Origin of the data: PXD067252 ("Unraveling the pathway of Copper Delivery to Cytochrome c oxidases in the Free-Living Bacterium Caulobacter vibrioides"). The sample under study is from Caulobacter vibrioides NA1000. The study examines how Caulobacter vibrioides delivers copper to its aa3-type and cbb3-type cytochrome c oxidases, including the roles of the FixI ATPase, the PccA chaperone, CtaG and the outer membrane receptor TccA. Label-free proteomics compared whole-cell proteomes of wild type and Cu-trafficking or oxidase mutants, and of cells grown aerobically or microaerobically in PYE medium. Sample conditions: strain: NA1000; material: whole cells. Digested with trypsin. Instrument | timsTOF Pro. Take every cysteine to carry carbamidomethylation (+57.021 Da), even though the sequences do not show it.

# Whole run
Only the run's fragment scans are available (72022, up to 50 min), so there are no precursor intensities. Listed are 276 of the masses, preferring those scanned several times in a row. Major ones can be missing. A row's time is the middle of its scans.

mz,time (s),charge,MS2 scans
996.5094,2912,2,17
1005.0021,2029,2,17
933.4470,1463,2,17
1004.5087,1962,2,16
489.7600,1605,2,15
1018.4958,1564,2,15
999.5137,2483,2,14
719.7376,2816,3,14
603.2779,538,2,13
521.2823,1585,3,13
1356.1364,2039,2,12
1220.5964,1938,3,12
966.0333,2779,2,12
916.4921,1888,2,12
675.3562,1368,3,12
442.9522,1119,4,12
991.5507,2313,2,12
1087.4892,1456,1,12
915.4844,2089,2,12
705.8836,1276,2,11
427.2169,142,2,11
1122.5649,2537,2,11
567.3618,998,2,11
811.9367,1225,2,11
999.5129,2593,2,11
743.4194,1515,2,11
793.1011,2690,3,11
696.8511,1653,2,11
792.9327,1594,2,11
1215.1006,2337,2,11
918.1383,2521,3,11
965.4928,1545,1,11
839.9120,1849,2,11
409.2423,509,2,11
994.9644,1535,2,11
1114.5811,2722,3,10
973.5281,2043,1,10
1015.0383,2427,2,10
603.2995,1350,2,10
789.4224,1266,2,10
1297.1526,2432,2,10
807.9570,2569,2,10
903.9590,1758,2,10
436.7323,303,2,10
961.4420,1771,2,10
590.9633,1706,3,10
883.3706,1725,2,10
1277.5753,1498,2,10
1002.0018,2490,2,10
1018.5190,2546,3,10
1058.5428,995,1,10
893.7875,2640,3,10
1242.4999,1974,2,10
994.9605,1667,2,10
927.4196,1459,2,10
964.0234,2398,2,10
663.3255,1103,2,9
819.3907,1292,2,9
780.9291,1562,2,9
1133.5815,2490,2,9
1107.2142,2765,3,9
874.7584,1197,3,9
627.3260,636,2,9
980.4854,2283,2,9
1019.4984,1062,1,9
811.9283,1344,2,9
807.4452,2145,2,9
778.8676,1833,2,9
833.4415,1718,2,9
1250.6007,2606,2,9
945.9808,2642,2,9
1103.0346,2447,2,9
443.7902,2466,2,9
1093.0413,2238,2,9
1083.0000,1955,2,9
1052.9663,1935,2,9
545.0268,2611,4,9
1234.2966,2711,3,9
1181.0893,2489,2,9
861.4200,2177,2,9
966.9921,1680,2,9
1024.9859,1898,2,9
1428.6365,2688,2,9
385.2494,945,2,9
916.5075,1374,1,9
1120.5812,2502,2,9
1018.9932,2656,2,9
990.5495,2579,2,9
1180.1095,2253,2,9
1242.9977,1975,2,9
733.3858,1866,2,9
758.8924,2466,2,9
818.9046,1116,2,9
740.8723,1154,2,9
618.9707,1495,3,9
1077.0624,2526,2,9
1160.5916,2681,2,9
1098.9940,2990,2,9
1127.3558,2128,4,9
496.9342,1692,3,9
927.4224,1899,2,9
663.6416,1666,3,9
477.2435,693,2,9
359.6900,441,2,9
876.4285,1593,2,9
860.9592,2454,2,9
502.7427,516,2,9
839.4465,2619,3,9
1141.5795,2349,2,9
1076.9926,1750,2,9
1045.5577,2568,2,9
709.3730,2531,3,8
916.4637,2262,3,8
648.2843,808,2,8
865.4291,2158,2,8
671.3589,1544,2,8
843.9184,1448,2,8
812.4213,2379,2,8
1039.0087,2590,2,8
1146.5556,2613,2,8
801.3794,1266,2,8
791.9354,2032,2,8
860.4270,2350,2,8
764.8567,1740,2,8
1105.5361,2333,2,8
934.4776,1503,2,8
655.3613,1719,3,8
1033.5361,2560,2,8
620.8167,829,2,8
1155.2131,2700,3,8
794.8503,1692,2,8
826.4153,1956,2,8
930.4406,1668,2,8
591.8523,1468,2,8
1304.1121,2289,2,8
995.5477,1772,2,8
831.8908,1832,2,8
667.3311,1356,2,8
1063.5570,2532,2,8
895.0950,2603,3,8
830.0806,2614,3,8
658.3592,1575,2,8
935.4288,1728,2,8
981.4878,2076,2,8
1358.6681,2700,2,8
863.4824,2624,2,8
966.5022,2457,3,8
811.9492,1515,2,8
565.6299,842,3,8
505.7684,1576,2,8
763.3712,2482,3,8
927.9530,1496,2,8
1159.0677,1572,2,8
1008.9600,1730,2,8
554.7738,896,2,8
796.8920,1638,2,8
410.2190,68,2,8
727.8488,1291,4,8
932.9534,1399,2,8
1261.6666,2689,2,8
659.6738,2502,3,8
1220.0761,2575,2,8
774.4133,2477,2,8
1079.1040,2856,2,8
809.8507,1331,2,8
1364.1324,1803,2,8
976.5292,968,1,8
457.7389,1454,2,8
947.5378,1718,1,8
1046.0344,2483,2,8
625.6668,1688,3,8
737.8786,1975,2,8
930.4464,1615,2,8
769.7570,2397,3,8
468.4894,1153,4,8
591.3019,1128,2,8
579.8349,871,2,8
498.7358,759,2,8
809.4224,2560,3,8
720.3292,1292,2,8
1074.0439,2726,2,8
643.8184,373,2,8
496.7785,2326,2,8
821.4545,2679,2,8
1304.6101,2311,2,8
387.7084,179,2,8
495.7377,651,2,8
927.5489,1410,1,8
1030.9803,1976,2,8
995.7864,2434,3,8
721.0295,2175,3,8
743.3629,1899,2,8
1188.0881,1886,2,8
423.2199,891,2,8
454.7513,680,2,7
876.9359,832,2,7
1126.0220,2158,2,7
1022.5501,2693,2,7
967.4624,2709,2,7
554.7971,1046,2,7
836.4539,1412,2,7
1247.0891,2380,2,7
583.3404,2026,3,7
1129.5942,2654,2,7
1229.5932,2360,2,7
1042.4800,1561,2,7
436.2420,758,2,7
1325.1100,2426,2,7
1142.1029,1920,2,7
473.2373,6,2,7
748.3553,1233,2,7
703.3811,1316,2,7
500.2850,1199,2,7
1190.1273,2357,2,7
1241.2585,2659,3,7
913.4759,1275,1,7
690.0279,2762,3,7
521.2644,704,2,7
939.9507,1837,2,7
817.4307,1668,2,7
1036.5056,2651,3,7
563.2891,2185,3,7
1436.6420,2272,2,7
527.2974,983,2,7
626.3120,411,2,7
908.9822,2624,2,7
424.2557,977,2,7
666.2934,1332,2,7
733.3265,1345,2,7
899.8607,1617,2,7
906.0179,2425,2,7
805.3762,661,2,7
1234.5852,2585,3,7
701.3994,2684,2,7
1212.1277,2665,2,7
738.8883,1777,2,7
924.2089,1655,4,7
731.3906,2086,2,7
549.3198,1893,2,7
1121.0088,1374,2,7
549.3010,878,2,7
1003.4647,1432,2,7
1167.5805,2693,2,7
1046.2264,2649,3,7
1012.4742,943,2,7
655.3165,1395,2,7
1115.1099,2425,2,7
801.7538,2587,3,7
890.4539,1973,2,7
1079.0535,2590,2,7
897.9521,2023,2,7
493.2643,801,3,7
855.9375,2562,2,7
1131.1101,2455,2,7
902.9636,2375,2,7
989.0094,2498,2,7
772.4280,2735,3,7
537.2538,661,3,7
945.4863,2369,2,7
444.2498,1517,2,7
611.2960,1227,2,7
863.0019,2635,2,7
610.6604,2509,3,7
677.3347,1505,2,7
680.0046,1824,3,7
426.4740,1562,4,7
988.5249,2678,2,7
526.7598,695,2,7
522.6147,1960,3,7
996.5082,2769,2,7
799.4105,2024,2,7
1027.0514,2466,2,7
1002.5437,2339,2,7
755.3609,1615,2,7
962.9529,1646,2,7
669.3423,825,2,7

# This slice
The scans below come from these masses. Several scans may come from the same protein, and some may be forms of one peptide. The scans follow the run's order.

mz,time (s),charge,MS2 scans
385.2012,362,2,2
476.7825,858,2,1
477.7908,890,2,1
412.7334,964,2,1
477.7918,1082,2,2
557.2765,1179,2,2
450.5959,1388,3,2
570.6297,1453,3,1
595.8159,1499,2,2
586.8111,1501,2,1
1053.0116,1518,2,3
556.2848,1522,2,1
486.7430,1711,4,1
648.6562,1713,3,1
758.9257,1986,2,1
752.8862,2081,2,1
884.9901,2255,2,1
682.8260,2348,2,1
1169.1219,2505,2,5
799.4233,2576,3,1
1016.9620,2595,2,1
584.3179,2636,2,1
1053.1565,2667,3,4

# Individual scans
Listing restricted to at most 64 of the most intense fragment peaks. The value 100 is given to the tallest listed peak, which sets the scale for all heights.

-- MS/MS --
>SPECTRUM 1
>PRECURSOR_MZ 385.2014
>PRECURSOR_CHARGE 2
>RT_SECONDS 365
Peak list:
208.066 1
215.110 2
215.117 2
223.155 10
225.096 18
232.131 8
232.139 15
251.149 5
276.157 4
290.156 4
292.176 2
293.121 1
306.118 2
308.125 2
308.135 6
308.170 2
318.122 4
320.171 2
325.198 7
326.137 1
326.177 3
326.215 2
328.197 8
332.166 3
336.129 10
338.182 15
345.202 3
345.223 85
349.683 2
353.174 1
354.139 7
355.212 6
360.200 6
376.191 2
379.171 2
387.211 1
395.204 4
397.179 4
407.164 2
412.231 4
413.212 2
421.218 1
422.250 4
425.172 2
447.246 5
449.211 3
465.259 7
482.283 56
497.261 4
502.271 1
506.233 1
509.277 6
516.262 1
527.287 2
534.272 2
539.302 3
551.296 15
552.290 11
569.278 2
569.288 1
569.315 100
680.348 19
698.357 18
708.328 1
Top hit: AESHIGR
Posterior probability: 0.99
Protein: Probable acyl carrier protein CCNA_01221 (CCNA_01221, A0A0H3C7L7)
Annotated peaks: 232.139 = y2; 345.223 = y3; 482.283 = y4; 569.315 = y5; 698.357 = y6; 349.683 = y6++; 425.172 = b4; 215.117 = y2-NH3; 328.197 = y3-NH3; 465.259 = y4-NH3; 551.296 = y5-H2O; 552.290 = y5-NH3; 276.157 = y5-H2O++; 680.348 = y6-H2O; 407.164 = b4-H2O; 397.179 = a4; 376.191 = precursor-H2O++; 223.155 = internal-HI-CO; 225.096 = internal-SH; 251.149 = internal-HI; 308.170 = internal-HIG; 320.171 = internal-SHI-H2O; 336.129 = internal-ESH-H2O; 338.182 = internal-SHI; 354.139 = internal-ESH; 395.204 = internal-SHIG

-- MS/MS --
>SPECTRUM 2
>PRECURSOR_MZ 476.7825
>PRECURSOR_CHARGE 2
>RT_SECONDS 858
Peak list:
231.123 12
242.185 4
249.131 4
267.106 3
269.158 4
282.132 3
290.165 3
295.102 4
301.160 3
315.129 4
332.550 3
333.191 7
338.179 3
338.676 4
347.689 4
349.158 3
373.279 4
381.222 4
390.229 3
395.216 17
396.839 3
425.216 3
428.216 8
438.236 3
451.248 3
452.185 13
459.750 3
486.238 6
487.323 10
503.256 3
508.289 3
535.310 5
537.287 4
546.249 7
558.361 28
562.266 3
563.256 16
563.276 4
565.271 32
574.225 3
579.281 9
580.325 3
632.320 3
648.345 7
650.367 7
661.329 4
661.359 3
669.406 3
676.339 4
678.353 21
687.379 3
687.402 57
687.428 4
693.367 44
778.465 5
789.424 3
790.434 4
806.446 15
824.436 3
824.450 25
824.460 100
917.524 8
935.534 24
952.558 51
Top hit: KHEANLLK
Posterior probability: 0.99
Protein: Lipoprotein (CCNA_03167, A0A0H3CCJ3)
Annotated peaks: 373.279 = y3; 487.323 = y4; 558.361 = y5; 687.402 = y6; 824.460 = y7; 693.367 = b6; 806.446 = b7; 242.185 = y2-H2O; 249.131 = b2-NH3; 562.266 = b5-H2O; 563.256 = b5-NH3; 282.132 = b5-NH3++; 676.339 = b6-NH3; 338.179 = b6-H2O++; 338.676 = b6-NH3++; 789.424 = b7-NH3; 395.216 = b7-NH3++; 952.558 = precursor; 267.106 = internal-HE; 315.129 = internal-EAN; 428.216 = internal-EANL; 452.185 = internal-HEAN

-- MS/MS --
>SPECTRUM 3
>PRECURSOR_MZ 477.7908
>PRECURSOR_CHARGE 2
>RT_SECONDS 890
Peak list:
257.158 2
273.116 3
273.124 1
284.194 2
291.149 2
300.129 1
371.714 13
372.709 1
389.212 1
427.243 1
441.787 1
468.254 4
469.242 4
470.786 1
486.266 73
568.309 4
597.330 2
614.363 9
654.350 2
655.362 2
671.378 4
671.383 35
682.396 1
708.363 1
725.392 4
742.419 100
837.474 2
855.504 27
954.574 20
Top hit: VLAGKPVDR
Posterior probability: 0.99
Protein: Protein NO VEIN C-terminal domain-containing protein (CCNA_01081, A0A0H3C6F8)
Annotated peaks: 389.212 = y3; 486.266 = y4; 614.363 = y5; 671.383 = y6; 742.419 = y7; 371.714 = y7++; 855.504 = y8; 284.194 = b3; 273.116 = y2-NH3; 468.254 = y4-H2O; 469.242 = y4-NH3; 597.330 = y5-NH3; 654.350 = y6-NH3; 725.392 = y7-NH3; 954.574 = precursor; 257.158 = internal-AGK

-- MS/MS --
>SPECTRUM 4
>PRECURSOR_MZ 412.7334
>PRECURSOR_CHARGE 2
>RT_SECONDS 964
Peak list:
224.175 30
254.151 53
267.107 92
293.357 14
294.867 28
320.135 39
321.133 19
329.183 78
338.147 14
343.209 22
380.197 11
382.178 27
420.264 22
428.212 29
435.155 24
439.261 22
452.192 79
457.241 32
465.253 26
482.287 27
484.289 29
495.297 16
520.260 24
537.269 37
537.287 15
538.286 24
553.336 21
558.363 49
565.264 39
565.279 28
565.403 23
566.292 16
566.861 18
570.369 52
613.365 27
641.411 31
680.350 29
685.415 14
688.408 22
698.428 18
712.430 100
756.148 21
Top hit: HEANLLK
Posterior probability: 0.95
Protein: Lipoprotein (CCNA_03167, A0A0H3CCJ3)
Annotated peaks: 558.363 = y5; 267.107 = b2; 338.147 = b3; 452.192 = b4; 565.279 = b5; 320.135 = b3-H2O; 435.155 = b4-NH3; 428.212 = internal-EANL

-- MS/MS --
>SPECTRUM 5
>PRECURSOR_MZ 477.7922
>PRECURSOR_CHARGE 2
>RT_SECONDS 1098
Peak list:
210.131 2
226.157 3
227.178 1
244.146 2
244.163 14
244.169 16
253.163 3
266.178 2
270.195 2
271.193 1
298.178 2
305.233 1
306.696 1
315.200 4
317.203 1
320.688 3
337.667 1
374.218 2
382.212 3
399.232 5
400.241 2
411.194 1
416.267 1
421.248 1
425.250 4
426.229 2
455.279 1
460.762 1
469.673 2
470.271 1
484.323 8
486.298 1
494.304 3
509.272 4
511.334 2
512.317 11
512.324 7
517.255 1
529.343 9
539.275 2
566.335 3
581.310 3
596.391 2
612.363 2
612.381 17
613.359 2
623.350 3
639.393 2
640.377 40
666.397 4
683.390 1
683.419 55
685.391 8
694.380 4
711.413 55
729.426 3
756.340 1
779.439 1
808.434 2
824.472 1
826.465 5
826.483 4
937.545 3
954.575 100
Top hit: LRELQAPK
Posterior probability: 0.99
Protein: Lipoprotein (CCNA_03167, A0A0H3CCJ3)
Annotated peaks: 244.163 = y2; 315.200 = y3; 685.391 = y6; 421.248 = y7++; 270.195 = b2; 399.232 = b3; 512.317 = b4; 640.377 = b5; 320.688 = b5++; 711.413 = b6; 298.178 = y3-NH3; 425.250 = y4-H2O; 426.229 = y4-NH3; 824.472 = y7-NH3; 253.163 = b2-NH3; 382.212 = b3-NH3; 494.304 = b4-H2O; 623.350 = b5-NH3; 694.380 = b6-NH3; 484.323 = a4; 612.381 = a5; 683.419 = a6; 954.575 = precursor

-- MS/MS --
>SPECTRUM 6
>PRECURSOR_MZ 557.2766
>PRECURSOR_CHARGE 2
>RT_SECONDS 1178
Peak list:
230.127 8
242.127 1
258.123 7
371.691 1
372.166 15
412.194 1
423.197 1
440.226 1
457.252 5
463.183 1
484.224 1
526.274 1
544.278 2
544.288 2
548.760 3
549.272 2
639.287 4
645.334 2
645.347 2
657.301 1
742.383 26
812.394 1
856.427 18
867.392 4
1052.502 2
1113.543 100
Top hit: (pyro)-QPVTSLSGGER
Posterior probability: 0.60
Could also be: EQGGREPGGAR 0.10
Protein: ATP-binding protein Uup (uup, Q45978), if the peptide is right
Annotated peaks (best match): 548.760 = precursor-NH3++

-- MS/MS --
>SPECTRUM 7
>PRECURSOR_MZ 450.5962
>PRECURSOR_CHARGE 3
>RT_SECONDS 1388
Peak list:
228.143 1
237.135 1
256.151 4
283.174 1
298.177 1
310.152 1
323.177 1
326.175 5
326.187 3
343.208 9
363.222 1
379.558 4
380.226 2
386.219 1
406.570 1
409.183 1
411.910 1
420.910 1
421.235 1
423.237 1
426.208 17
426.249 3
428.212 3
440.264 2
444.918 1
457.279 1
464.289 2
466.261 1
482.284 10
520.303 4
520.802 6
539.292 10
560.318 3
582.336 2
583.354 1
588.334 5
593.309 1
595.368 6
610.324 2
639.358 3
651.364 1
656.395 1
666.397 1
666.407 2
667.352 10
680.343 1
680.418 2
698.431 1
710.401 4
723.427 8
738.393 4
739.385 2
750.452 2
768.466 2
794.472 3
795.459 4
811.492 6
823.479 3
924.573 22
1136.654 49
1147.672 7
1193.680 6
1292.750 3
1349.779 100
Top hit: GRPDLAGAIRPAR
Posterior probability: 0.99
Protein: Protein NO VEIN C-terminal domain-containing protein (CCNA_01081, A0A0H3C6F8)
Annotated peaks: 343.208 = y3; 811.492 = y8; 924.573 = y9; 520.303 = y10++; 1136.654 = y11; 379.558 = y11+++; 1292.750 = y12; 426.208 = b4; 539.292 = b5; 610.324 = b6; 667.352 = b7; 738.393 = b8; 588.334 = b12++; 228.143 = y2-H2O; 326.187 = y3-NH3; 482.284 = y4-NH3; 595.368 = y5-NH3; 666.407 = y6-NH3; 723.427 = y7-NH3; 560.318 = y11-NH3++; 409.183 = b4-NH3; 593.309 = b6-NH3; 582.336 = a6; 639.358 = a7; 444.918 = precursor-NH3+++; 1349.779 = precursor

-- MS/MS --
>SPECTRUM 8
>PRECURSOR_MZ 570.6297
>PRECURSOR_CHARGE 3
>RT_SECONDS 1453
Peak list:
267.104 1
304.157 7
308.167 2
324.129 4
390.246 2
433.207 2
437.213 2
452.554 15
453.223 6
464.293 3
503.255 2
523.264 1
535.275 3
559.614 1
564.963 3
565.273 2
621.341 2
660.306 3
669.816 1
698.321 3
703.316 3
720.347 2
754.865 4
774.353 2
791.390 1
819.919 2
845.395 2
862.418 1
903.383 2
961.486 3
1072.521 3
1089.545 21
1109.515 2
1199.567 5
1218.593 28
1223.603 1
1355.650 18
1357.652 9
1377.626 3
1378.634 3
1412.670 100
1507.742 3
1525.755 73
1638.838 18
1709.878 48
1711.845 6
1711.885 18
Top hit: ALIGHEQVAAMREER
Posterior probability: 0.99
Protein: Methyltransferase (CCNA_01069, A0A0H3C8J9)
Annotated peaks: 304.157 = y2; 433.207 = y3; 720.347 = y5; 791.390 = y6; 862.418 = y7; 961.486 = y8; 1089.545 = y9; 1218.593 = y10; 1355.650 = y11; 1412.670 = y12; 1525.755 = y13; 1638.838 = y14; 819.919 = y14++; 621.341 = b6; 703.316 = y5-NH3; 774.353 = y6-NH3; 845.395 = y7-NH3; 1072.521 = y9-NH3; 669.816 = y11-NH3++; 698.321 = y12-NH3++; 1507.742 = y13-H2O; 754.865 = y13-NH3++; 564.963 = precursor-NH3+++; 1709.878 = precursor; 324.129 = internal-GHE; 437.213 = internal-IGHE

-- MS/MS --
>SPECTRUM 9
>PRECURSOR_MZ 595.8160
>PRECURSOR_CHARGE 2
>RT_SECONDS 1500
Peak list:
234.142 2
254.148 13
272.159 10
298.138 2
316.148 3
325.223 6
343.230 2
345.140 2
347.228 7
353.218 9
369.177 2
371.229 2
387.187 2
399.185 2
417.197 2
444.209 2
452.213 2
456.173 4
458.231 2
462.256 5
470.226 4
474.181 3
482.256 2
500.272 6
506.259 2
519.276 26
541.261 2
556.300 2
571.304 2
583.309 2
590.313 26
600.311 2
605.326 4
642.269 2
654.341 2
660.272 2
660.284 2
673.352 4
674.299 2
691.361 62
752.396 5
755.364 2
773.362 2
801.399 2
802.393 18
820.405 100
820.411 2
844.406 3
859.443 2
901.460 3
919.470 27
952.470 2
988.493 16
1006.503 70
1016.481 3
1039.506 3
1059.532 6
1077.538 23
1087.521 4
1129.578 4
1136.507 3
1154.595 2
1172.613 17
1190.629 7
Top hit: LASVETAGDLSK
Posterior probability: 0.99
Protein: Probable acyl carrier protein CCNA_01221 (CCNA_01221, A0A0H3C7L7)
Annotated peaks: 234.142 = y2; 347.228 = y3; 462.256 = y4; 519.276 = y5; 590.313 = y6; 691.361 = y7; 820.405 = y8; 919.470 = y9; 1006.503 = y10; 1077.538 = y11; 272.159 = b3; 371.229 = b4; 500.272 = b5; 844.406 = b9; 673.352 = y7-H2O; 802.393 = y8-H2O; 901.460 = y9-H2O; 988.493 = y10-H2O; 1059.532 = y11-H2O; 254.148 = b3-H2O; 353.218 = b4-H2O; 482.256 = b5-H2O; 583.309 = b6-H2O; 654.341 = b7-H2O; 343.230 = a4; 1190.629 = precursor; 298.138 = internal-SVE-H2O; 316.148 = internal-SVE; 345.140 = internal-TAGD; 387.187 = internal-ASVE; 417.197 = internal-SVET

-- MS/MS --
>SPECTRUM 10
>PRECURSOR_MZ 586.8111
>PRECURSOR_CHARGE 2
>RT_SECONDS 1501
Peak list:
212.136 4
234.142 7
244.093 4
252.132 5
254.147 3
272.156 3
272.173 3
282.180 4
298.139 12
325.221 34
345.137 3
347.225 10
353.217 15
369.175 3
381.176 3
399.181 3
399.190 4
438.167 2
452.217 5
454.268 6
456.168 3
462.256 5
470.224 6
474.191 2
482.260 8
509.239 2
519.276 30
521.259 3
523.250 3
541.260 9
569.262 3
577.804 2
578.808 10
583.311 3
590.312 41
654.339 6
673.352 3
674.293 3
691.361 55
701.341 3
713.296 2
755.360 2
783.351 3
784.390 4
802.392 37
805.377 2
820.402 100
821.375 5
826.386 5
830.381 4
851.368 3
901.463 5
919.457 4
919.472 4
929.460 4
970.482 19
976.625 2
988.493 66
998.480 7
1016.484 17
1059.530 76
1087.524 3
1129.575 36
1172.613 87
Against scan 9, the neutral mass is about 18.01 Da lighter. Recurring here: scan 9's y2, y3, y4, y5, y6, y7, y8 and y9. Shifted by that mass: that scan's b3 to 254.147, b4 to 353.217, b5 to 482.260, b9 to 826.386, y10 to 988.493.
Top hit: LAS(-h2o)VETAGDLSK
Posterior probability: 0.55
Could also be: LASVE(-h2o)TAGDLSK 0.35
Protein: Probable acyl carrier protein CCNA_01221 (CCNA_01221, A0A0H3C7L7)
Annotated peaks (best match): 234.142 = y2; 347.225 = y3; 462.256 = y4; 519.276 = y5; 590.312 = y6; 691.361 = y7; 820.402 = y8; 919.472 = y9; 988.493 = y10; 1059.530 = y11; 254.147 = b3; 353.217 = b4; 482.260 = b5; 583.311 = b6; 654.339 = b7; 826.386 = b9; 673.352 = y7-H2O; 802.392 = y8-H2O; 901.463 = y9-H2O; 970.482 = y10-H2O; 521.259 = y11-H2O++; 325.221 = a4; 454.268 = a5; 577.804 = precursor-H2O++; 1172.613 = precursor; 244.093 = internal-AGD; 298.139 = internal-S(-h2o)VE; 345.137 = internal-TAGD; 369.175 = internal-AS(-h2o)VE

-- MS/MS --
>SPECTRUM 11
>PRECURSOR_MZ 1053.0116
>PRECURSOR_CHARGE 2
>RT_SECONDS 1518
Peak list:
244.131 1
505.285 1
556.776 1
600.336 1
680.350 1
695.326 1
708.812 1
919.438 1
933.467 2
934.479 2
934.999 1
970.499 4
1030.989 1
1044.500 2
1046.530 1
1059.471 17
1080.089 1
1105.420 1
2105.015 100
Top hit: GKVTDVENNPPTAYDETVR
Posterior probability: 0.60
Protein: Lipoprotein (CCNA_03167, A0A0H3CCJ3), if the peptide is right
Annotated peaks: 600.336 = b6; 1044.500 = precursor-NH3++; 2105.015 = precursor

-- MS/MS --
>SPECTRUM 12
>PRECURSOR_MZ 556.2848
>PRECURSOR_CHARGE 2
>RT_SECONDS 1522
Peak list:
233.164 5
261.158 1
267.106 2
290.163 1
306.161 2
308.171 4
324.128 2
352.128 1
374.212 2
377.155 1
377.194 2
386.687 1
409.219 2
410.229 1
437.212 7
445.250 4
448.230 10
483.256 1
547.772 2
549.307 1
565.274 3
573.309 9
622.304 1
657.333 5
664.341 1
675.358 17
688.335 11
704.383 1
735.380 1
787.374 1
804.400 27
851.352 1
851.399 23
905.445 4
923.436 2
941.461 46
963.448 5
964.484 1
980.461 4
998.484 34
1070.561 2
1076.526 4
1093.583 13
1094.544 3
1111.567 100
Top hit: IGHEQVAAMR
Posterior probability: 0.99
Protein: Methyltransferase (CCNA_01069, A0A0H3C8J9)
Annotated peaks: 306.161 = y2; 377.194 = y3; 448.230 = y4; 675.358 = y6; 804.400 = y7; 941.461 = y8; 998.484 = y9; 308.171 = b3; 437.212 = b4; 565.274 = b5; 664.341 = b6; 735.380 = b7; 787.374 = y7-NH3; 923.436 = y8-H2O; 980.461 = y9-H2O; 290.163 = b3-H2O; 409.219 = a4; 547.772 = precursor-NH3++; 1111.567 = precursor; 267.106 = internal-HE; 324.128 = internal-GHE

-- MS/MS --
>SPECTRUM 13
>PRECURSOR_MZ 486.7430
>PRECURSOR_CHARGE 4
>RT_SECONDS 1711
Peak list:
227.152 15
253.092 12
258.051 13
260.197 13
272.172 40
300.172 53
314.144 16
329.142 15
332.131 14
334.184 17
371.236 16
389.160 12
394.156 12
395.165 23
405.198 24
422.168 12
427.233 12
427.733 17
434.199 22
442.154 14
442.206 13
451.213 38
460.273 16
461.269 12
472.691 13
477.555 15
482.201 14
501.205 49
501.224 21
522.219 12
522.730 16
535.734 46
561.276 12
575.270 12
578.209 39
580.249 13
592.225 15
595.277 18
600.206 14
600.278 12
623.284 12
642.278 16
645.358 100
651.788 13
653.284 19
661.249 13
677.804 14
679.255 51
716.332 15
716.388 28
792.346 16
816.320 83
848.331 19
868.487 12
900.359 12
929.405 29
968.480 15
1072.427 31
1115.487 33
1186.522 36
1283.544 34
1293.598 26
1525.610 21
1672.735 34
Top hit: IWITHGHMDHAGGAAELK
Posterior probability: 0.99
Protein: Zn-dependent hydrolase, glyoxalase II family (CCNA_01241, A0A0H3C7G9)
Annotated peaks: 260.197 = y2; 460.273 = y4; 645.358 = y7; 716.388 = y8; 427.233 = y9++; 968.480 = y10; 1293.598 = y13; 477.555 = y14+++; 300.172 = b2; 371.236 = y3-H2O; 272.172 = a2

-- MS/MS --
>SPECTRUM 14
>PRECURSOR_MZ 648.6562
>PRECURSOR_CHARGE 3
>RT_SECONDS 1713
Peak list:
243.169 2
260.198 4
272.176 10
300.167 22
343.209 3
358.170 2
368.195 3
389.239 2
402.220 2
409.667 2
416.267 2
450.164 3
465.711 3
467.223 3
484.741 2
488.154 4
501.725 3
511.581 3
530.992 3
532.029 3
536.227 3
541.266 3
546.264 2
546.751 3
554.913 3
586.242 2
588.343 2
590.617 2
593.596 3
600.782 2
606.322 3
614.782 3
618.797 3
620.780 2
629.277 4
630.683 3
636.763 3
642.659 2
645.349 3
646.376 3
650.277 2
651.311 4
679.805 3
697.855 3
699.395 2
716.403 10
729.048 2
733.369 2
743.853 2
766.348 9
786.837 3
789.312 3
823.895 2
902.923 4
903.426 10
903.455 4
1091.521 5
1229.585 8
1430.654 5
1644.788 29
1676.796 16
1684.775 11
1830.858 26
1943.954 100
Same neutral mass as scan 13, in a different charge state and at about the same time. The peaks in common include scan 13's b2, y2, y7 and y8.
Top hit: IWITHGHMDHAGGAAELK
Posterior probability: 0.99
Protein: Zn-dependent hydrolase, glyoxalase II family (CCNA_01241, A0A0H3C7G9)
Annotated peaks: 260.198 = y2; 389.239 = y3; 588.343 = y6; 645.349 = y7; 716.403 = y8; 484.741 = y10++; 618.797 = y12++; 1430.654 = y14; 766.348 = y15++; 1644.788 = y16; 1830.858 = y17; 300.167 = b2; 1091.521 = b9; 546.264 = b9++; 614.782 = b10++; 1684.775 = b16; 243.169 = y2-NH3; 541.266 = y11-H2O++; 272.176 = a2; 642.659 = precursor-H2O+++; 1943.954 = precursor

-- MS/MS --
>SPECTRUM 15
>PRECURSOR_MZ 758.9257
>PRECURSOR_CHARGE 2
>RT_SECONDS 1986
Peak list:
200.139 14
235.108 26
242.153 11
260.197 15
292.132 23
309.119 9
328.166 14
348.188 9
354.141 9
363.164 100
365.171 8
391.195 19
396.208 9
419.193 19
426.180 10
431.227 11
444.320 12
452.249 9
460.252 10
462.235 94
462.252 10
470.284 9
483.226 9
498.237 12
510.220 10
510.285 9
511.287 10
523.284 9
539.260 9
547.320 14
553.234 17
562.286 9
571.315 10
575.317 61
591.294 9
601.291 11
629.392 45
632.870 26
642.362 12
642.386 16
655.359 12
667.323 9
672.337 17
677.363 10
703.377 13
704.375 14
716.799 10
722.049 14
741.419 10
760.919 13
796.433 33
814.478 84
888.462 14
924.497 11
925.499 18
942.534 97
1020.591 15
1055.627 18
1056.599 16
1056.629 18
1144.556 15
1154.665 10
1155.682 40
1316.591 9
Top hit: AYQVLQGQGQAIIK
Posterior probability: 0.99
Protein: Methyltransferase (CCNA_01069, A0A0H3C8J9)
Annotated peaks: 260.197 = y2; 444.320 = y4; 629.392 = y6; 814.478 = y8; 942.534 = y9; 1055.627 = y10; 235.108 = b2; 363.164 = b3; 462.235 = b4; 575.317 = b5; 703.377 = b6; 888.462 = b8; 925.499 = y9-NH3; 547.320 = a5; 292.132 = internal-YQ; 391.195 = internal-YQV; 1056.629 = y10 isotope

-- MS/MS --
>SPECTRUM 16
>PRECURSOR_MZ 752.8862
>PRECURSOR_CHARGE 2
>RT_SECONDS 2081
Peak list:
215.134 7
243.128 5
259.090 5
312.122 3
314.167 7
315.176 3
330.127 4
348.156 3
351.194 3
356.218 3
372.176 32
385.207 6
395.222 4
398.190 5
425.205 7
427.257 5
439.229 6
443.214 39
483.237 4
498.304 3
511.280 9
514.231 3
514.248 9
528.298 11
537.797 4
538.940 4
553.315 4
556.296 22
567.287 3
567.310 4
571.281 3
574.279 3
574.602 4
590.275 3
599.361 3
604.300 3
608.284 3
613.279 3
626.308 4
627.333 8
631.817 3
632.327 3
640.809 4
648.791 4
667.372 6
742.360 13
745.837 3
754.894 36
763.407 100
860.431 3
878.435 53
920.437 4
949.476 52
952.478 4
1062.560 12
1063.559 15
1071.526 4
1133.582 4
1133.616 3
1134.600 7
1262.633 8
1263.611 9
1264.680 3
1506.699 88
Top hit: LEEALADPNLYTR
Posterior probability: 0.99
Protein: ATP-binding protein Uup (uup, Q45978)
Annotated peaks: 439.229 = y3; 763.407 = y6; 878.435 = y7; 949.476 = y8; 1062.560 = y9; 1133.582 = y10; 1262.633 = y11; 631.817 = y11++; 372.176 = b3; 443.214 = b4; 556.296 = b5; 627.333 = b6; 742.360 = b7; 860.431 = y7-H2O; 425.205 = b4-H2O; 528.298 = a5; 259.090 = internal-EE; 330.127 = internal-EEA; 385.207 = internal-EALA

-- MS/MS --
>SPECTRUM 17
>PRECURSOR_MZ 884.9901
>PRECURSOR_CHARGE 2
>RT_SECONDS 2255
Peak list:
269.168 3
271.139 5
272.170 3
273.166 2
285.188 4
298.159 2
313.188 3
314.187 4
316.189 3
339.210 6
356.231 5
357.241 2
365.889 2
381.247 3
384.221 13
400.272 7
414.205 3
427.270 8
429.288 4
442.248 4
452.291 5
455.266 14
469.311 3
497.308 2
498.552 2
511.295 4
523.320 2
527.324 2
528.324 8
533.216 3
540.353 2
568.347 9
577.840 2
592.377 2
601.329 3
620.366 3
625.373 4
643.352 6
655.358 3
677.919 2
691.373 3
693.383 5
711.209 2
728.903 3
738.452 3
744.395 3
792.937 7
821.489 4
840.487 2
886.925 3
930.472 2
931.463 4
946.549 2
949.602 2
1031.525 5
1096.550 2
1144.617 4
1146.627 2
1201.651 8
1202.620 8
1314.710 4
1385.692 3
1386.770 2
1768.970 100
Top hit: ALGAAALGLTWTDQKPR
Posterior probability: 0.99
Protein: tRNA(Ile)-lysidine synthase (tilS, Q9A3H7)
Annotated peaks: 272.170 = y2; 400.272 = y3; 528.324 = y4; 643.352 = y5; 744.395 = y6; 930.472 = y7; 1031.525 = y8; 1144.617 = y9; 1201.651 = y10; 601.329 = y10++; 1314.710 = y11; 693.383 = y12++; 728.903 = y13++; 792.937 = y15++; 313.188 = b4; 384.221 = b5; 455.266 = b6; 568.347 = b7; 625.373 = b8; 738.452 = b9; 511.295 = y4-NH3; 821.489 = b10-H2O; 356.231 = a5; 427.270 = a6; 540.353 = a7; 1768.970 = precursor; 271.139 = internal-GAAA

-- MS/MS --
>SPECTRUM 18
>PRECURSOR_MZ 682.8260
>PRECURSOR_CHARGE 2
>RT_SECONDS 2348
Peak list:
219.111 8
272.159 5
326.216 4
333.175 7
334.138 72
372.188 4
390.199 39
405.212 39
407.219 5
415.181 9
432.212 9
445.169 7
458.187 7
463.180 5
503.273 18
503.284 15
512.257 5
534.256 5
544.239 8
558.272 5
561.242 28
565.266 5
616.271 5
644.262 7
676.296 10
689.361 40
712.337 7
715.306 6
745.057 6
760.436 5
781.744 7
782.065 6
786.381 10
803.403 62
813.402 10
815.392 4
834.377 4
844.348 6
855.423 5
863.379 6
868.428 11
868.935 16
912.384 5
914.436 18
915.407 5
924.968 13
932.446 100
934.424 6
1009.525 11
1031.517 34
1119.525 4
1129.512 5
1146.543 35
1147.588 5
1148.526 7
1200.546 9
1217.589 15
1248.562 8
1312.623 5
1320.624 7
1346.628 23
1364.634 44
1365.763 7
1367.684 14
Top hit: FADVENWLGDAK
Posterior probability: 0.99
Protein: Methyltransferase (CCNA_01069, A0A0H3C8J9)
Annotated peaks: 333.175 = y3; 390.199 = y4; 503.284 = y5; 689.361 = y6; 803.403 = y7; 932.446 = y8; 1031.517 = y9; 1146.543 = y10; 1217.589 = y11; 219.111 = b2; 334.138 = b3; 676.296 = b6; 372.188 = y4-H2O; 786.381 = y7-NH3; 914.436 = y8-H2O; 915.407 = y8-NH3; 565.266 = y10-NH3++; 544.239 = b5-H2O; 1129.512 = b10-H2O; 1200.546 = b11-H2O; 415.181 = internal-ADVE; 458.187 = internal-DVEN

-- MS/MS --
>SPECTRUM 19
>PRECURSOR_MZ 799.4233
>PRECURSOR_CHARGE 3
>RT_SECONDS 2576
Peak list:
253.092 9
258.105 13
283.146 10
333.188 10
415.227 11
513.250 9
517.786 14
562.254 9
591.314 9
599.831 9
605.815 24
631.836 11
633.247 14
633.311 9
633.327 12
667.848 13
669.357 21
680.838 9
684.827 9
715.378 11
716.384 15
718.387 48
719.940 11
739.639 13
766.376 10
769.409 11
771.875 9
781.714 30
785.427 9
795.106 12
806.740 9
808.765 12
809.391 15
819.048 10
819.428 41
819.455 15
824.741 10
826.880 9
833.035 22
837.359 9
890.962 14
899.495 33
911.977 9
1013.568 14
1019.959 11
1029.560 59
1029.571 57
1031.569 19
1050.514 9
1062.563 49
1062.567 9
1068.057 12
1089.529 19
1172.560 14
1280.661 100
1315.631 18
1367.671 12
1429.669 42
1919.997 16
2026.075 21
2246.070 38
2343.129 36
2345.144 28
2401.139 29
Top hit: RSLSVGDIAYFASPITGGGITASR
Posterior probability: 0.90
Protein: Methyltransferase (CCNA_01069, A0A0H3C8J9)
Annotated peaks: 333.188 = y3; 718.387 = y8; 819.428 = y9; 1029.571 = y11; 667.848 = y14++; 715.378 = b7; 899.495 = b9; 1062.563 = b10; 1280.661 = b12; 1367.671 = b13; 1068.057 = b22++; 631.836 = b12-H2O++

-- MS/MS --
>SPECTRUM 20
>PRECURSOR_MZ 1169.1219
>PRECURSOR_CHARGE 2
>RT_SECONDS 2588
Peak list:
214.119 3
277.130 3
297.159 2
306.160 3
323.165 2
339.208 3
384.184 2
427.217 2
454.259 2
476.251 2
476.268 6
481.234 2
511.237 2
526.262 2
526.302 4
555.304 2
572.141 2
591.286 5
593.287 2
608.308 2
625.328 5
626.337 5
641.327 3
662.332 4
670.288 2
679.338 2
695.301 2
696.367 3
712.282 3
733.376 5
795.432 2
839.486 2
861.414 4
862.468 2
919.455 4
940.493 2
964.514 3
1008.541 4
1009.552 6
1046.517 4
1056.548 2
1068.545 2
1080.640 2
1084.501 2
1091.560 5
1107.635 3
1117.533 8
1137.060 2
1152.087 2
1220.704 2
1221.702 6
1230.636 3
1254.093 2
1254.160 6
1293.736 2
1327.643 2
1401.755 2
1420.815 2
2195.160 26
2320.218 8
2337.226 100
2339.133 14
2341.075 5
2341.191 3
Top hit: EAGARVLILGHTASDLAEGVAMR
Posterior probability: 0.60
Could also be: AAPTANVAQIAVLAQGQAANGLMR selected as M+1 0.15
Protein: tRNA(Ile)-lysidine synthase (tilS, Q9A3H7), if the peptide is right
Annotated peaks (best match): 306.160 = y2; 476.268 = y4; 662.332 = y6; 733.376 = y7; 679.338 = y13++

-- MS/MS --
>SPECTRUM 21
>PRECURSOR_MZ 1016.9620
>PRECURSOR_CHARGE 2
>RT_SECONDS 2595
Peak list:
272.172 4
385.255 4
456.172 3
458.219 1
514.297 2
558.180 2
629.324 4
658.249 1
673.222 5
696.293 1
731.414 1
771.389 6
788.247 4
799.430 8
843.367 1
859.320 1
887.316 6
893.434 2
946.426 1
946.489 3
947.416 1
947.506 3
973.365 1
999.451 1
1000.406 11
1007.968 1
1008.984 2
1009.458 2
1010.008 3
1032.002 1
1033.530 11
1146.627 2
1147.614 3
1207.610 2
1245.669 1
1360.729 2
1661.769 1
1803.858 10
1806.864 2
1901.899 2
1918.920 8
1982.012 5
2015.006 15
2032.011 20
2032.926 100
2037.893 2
Top hit: GGDPEGCDVISFGLDEIPR
Posterior probability: 0.99
Protein: Protein NO VEIN C-terminal domain-containing protein (CCNA_01081, A0A0H3C6F8)
Annotated peaks: 272.172 = y2; 385.255 = y3; 514.297 = y4; 629.324 = y5; 799.430 = y7; 946.489 = y8; 1033.530 = y9; 1146.627 = y10; 1245.669 = y11; 1803.858 = y16; 456.172 = b5; 673.222 = b7; 788.247 = b8; 887.316 = b9; 1000.406 = b10; 893.434 = y16-H2O++; 859.320 = a9; 1007.968 = precursor-H2O++; 2032.926 = precursor; 658.249 = internal-PEGCDV

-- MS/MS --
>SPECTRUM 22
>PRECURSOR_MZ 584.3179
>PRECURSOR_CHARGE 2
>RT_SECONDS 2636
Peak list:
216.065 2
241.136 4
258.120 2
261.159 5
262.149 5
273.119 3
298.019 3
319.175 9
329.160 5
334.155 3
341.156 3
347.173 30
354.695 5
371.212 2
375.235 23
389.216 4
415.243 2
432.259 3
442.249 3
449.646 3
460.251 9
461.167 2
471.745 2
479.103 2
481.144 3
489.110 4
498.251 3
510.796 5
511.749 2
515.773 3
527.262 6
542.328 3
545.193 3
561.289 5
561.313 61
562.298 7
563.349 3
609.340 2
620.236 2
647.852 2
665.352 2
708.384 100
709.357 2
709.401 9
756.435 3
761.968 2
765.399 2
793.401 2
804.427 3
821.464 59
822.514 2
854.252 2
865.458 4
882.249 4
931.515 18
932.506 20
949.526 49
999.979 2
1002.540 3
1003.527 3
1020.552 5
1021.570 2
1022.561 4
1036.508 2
Top hit: FAQLFWLSR
Posterior probability: 0.99
Protein: Methyltransferase (CCNA_01069, A0A0H3C8J9)
Annotated peaks: 262.149 = y2; 375.235 = y3; 561.313 = y4; 708.384 = y5; 354.695 = y5++; 821.464 = y6; 949.526 = y7; 1020.552 = y8; 347.173 = b3; 460.251 = b4; 793.401 = b6; 804.427 = y6-NH3; 931.515 = y7-H2O; 932.506 = y7-NH3; 1002.540 = y8-H2O; 1003.527 = y8-NH3; 329.160 = b3-H2O; 442.249 = b4-H2O; 319.175 = a3; 432.259 = a4; 261.159 = internal-LF; 334.155 = internal-FW; 389.216 = internal-QLF

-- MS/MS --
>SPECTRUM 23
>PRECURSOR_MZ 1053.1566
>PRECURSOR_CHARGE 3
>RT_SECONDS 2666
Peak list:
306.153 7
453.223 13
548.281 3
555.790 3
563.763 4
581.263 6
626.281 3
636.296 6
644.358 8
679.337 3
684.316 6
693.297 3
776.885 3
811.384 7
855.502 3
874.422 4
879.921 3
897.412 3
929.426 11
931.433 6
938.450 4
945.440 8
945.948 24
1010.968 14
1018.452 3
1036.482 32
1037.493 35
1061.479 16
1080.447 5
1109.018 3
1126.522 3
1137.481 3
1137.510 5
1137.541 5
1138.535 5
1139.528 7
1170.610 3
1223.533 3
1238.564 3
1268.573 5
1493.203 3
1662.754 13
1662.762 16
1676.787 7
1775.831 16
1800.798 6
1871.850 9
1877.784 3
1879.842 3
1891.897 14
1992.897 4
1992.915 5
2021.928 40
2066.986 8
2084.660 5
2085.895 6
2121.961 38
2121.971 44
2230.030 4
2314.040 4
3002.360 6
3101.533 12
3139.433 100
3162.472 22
Top hit: VGFACSAHVLDNLYDLNMTPQQTEFMR
Posterior probability: 0.90
Protein: Methyltransferase (CCNA_01069, A0A0H3C8J9)
Annotated peaks: 306.153 = y2; 453.223 = y3; 811.384 = y6; 1036.482 = y8; 1137.541 = y9; 1268.573 = y10; 693.297 = b7; 929.426 = b9; 636.296 = b12++; 1662.762 = b15; 1775.831 = b16; 945.440 = b17++; 1010.968 = b18++; 2121.971 = b19; 1061.479 = b19++; 626.281 = y10-NH3++; 1139.528 = b11-H2O; 684.316 = b13-NH3++; 879.921 = b16-NH3++; 1871.850 = b17-H2O; 1037.493 = y8 isotope; 1138.535 = y9 isotope

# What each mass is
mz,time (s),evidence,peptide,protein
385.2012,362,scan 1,AESHIGR,CCNA_01221
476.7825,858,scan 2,KHEANLLK,Lipoprotein (A0A0H3CCJ3)
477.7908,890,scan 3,VLAGKPVDR,Protein NO VEIN C-terminal domain-containing protein (A0A0H3C6F8)
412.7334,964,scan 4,HEANLLK,Lipoprotein (A0A0H3CCJ3)
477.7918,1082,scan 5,LRELQAPK,Lipoprotein (A0A0H3CCJ3)
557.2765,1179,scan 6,(pyro)-QPVTSLSGGER (uncertain),"uup, if the peptide is right"
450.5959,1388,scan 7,GRPDLAGAIRPAR,Protein NO VEIN C-terminal domain-containing protein (A0A0H3C6F8)
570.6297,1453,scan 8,ALIGHEQVAAMREER,Methyltransferase (A0A0H3C8J9)
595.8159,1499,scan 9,LASVETAGDLSK,CCNA_01221
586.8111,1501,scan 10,LAS(-h2o)VETAGDLSK (site uncertain),CCNA_01221
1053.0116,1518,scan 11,GKVTDVENNPPTAYDETVR (uncertain),"Lipoprotein (A0A0H3CCJ3), if the peptide is right"
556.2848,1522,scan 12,IGHEQVAAMR,Methyltransferase (A0A0H3C8J9)
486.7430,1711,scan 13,IWITHGHMDHAGGAAELK,"Zn-dependent hydrolase, glyoxalase II family (A0A0H3C7G9)"
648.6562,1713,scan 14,IWITHGHMDHAGGAAELK,"Zn-dependent hydrolase, glyoxalase II family (A0A0H3C7G9)"
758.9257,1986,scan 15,AYQVLQGQGQAIIK,Methyltransferase (A0A0H3C8J9)
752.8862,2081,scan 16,LEEALADPNLYTR,uup
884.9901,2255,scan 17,ALGAAALGLTWTDQKPR,tilS
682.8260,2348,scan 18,FADVENWLGDAK,Methyltransferase (A0A0H3C8J9)
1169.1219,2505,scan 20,EAGARVLILGHTASDLAEGVAMR (uncertain),"tilS, if the peptide is right"
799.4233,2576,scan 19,RSLSVGDIAYFASPITGGGITASR,Methyltransferase (A0A0H3C8J9)
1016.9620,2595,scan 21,GGDPEGCDVISFGLDEIPR,Protein NO VEIN C-terminal domain-containing protein (A0A0H3C6F8)
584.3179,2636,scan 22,FAQLFWLSR,Methyltransferase (A0A0H3C8J9)
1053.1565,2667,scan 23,VGFACSAHVLDNLYDLNMTPQQTEFMR,Methyltransferase (A0A0H3C8J9)

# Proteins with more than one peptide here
- Scans 1, 9 and 10: 2 peptides of Probable acyl carrier protein CCNA_01221 (CCNA_01221, A0A0H3C7L7). These scans cover residues 31-37 and 66-77 of its 86 residues.
- Scans 2, 4 and 5: 3 peptides of Lipoprotein (CCNA_03167, A0A0H3CCJ3). These scans cover residues 69-76 and 250-257 of its 284 residues. Scan 11 may belong here too.
- Scans 3, 7 and 21: 3 peptides of Protein NO VEIN C-terminal domain-containing protein (CCNA_01081, A0A0H3C6F8). These scans cover residues 29-37 and 174-205 of its 259 residues.
- Scans 8, 12, 15, 18, 19, 22 and 23: 7 peptides of Methyltransferase (CCNA_01069, A0A0H3C8J9). These scans cover residues 236-274, 305-319, 418-450 and 464-477 of its 511 residues.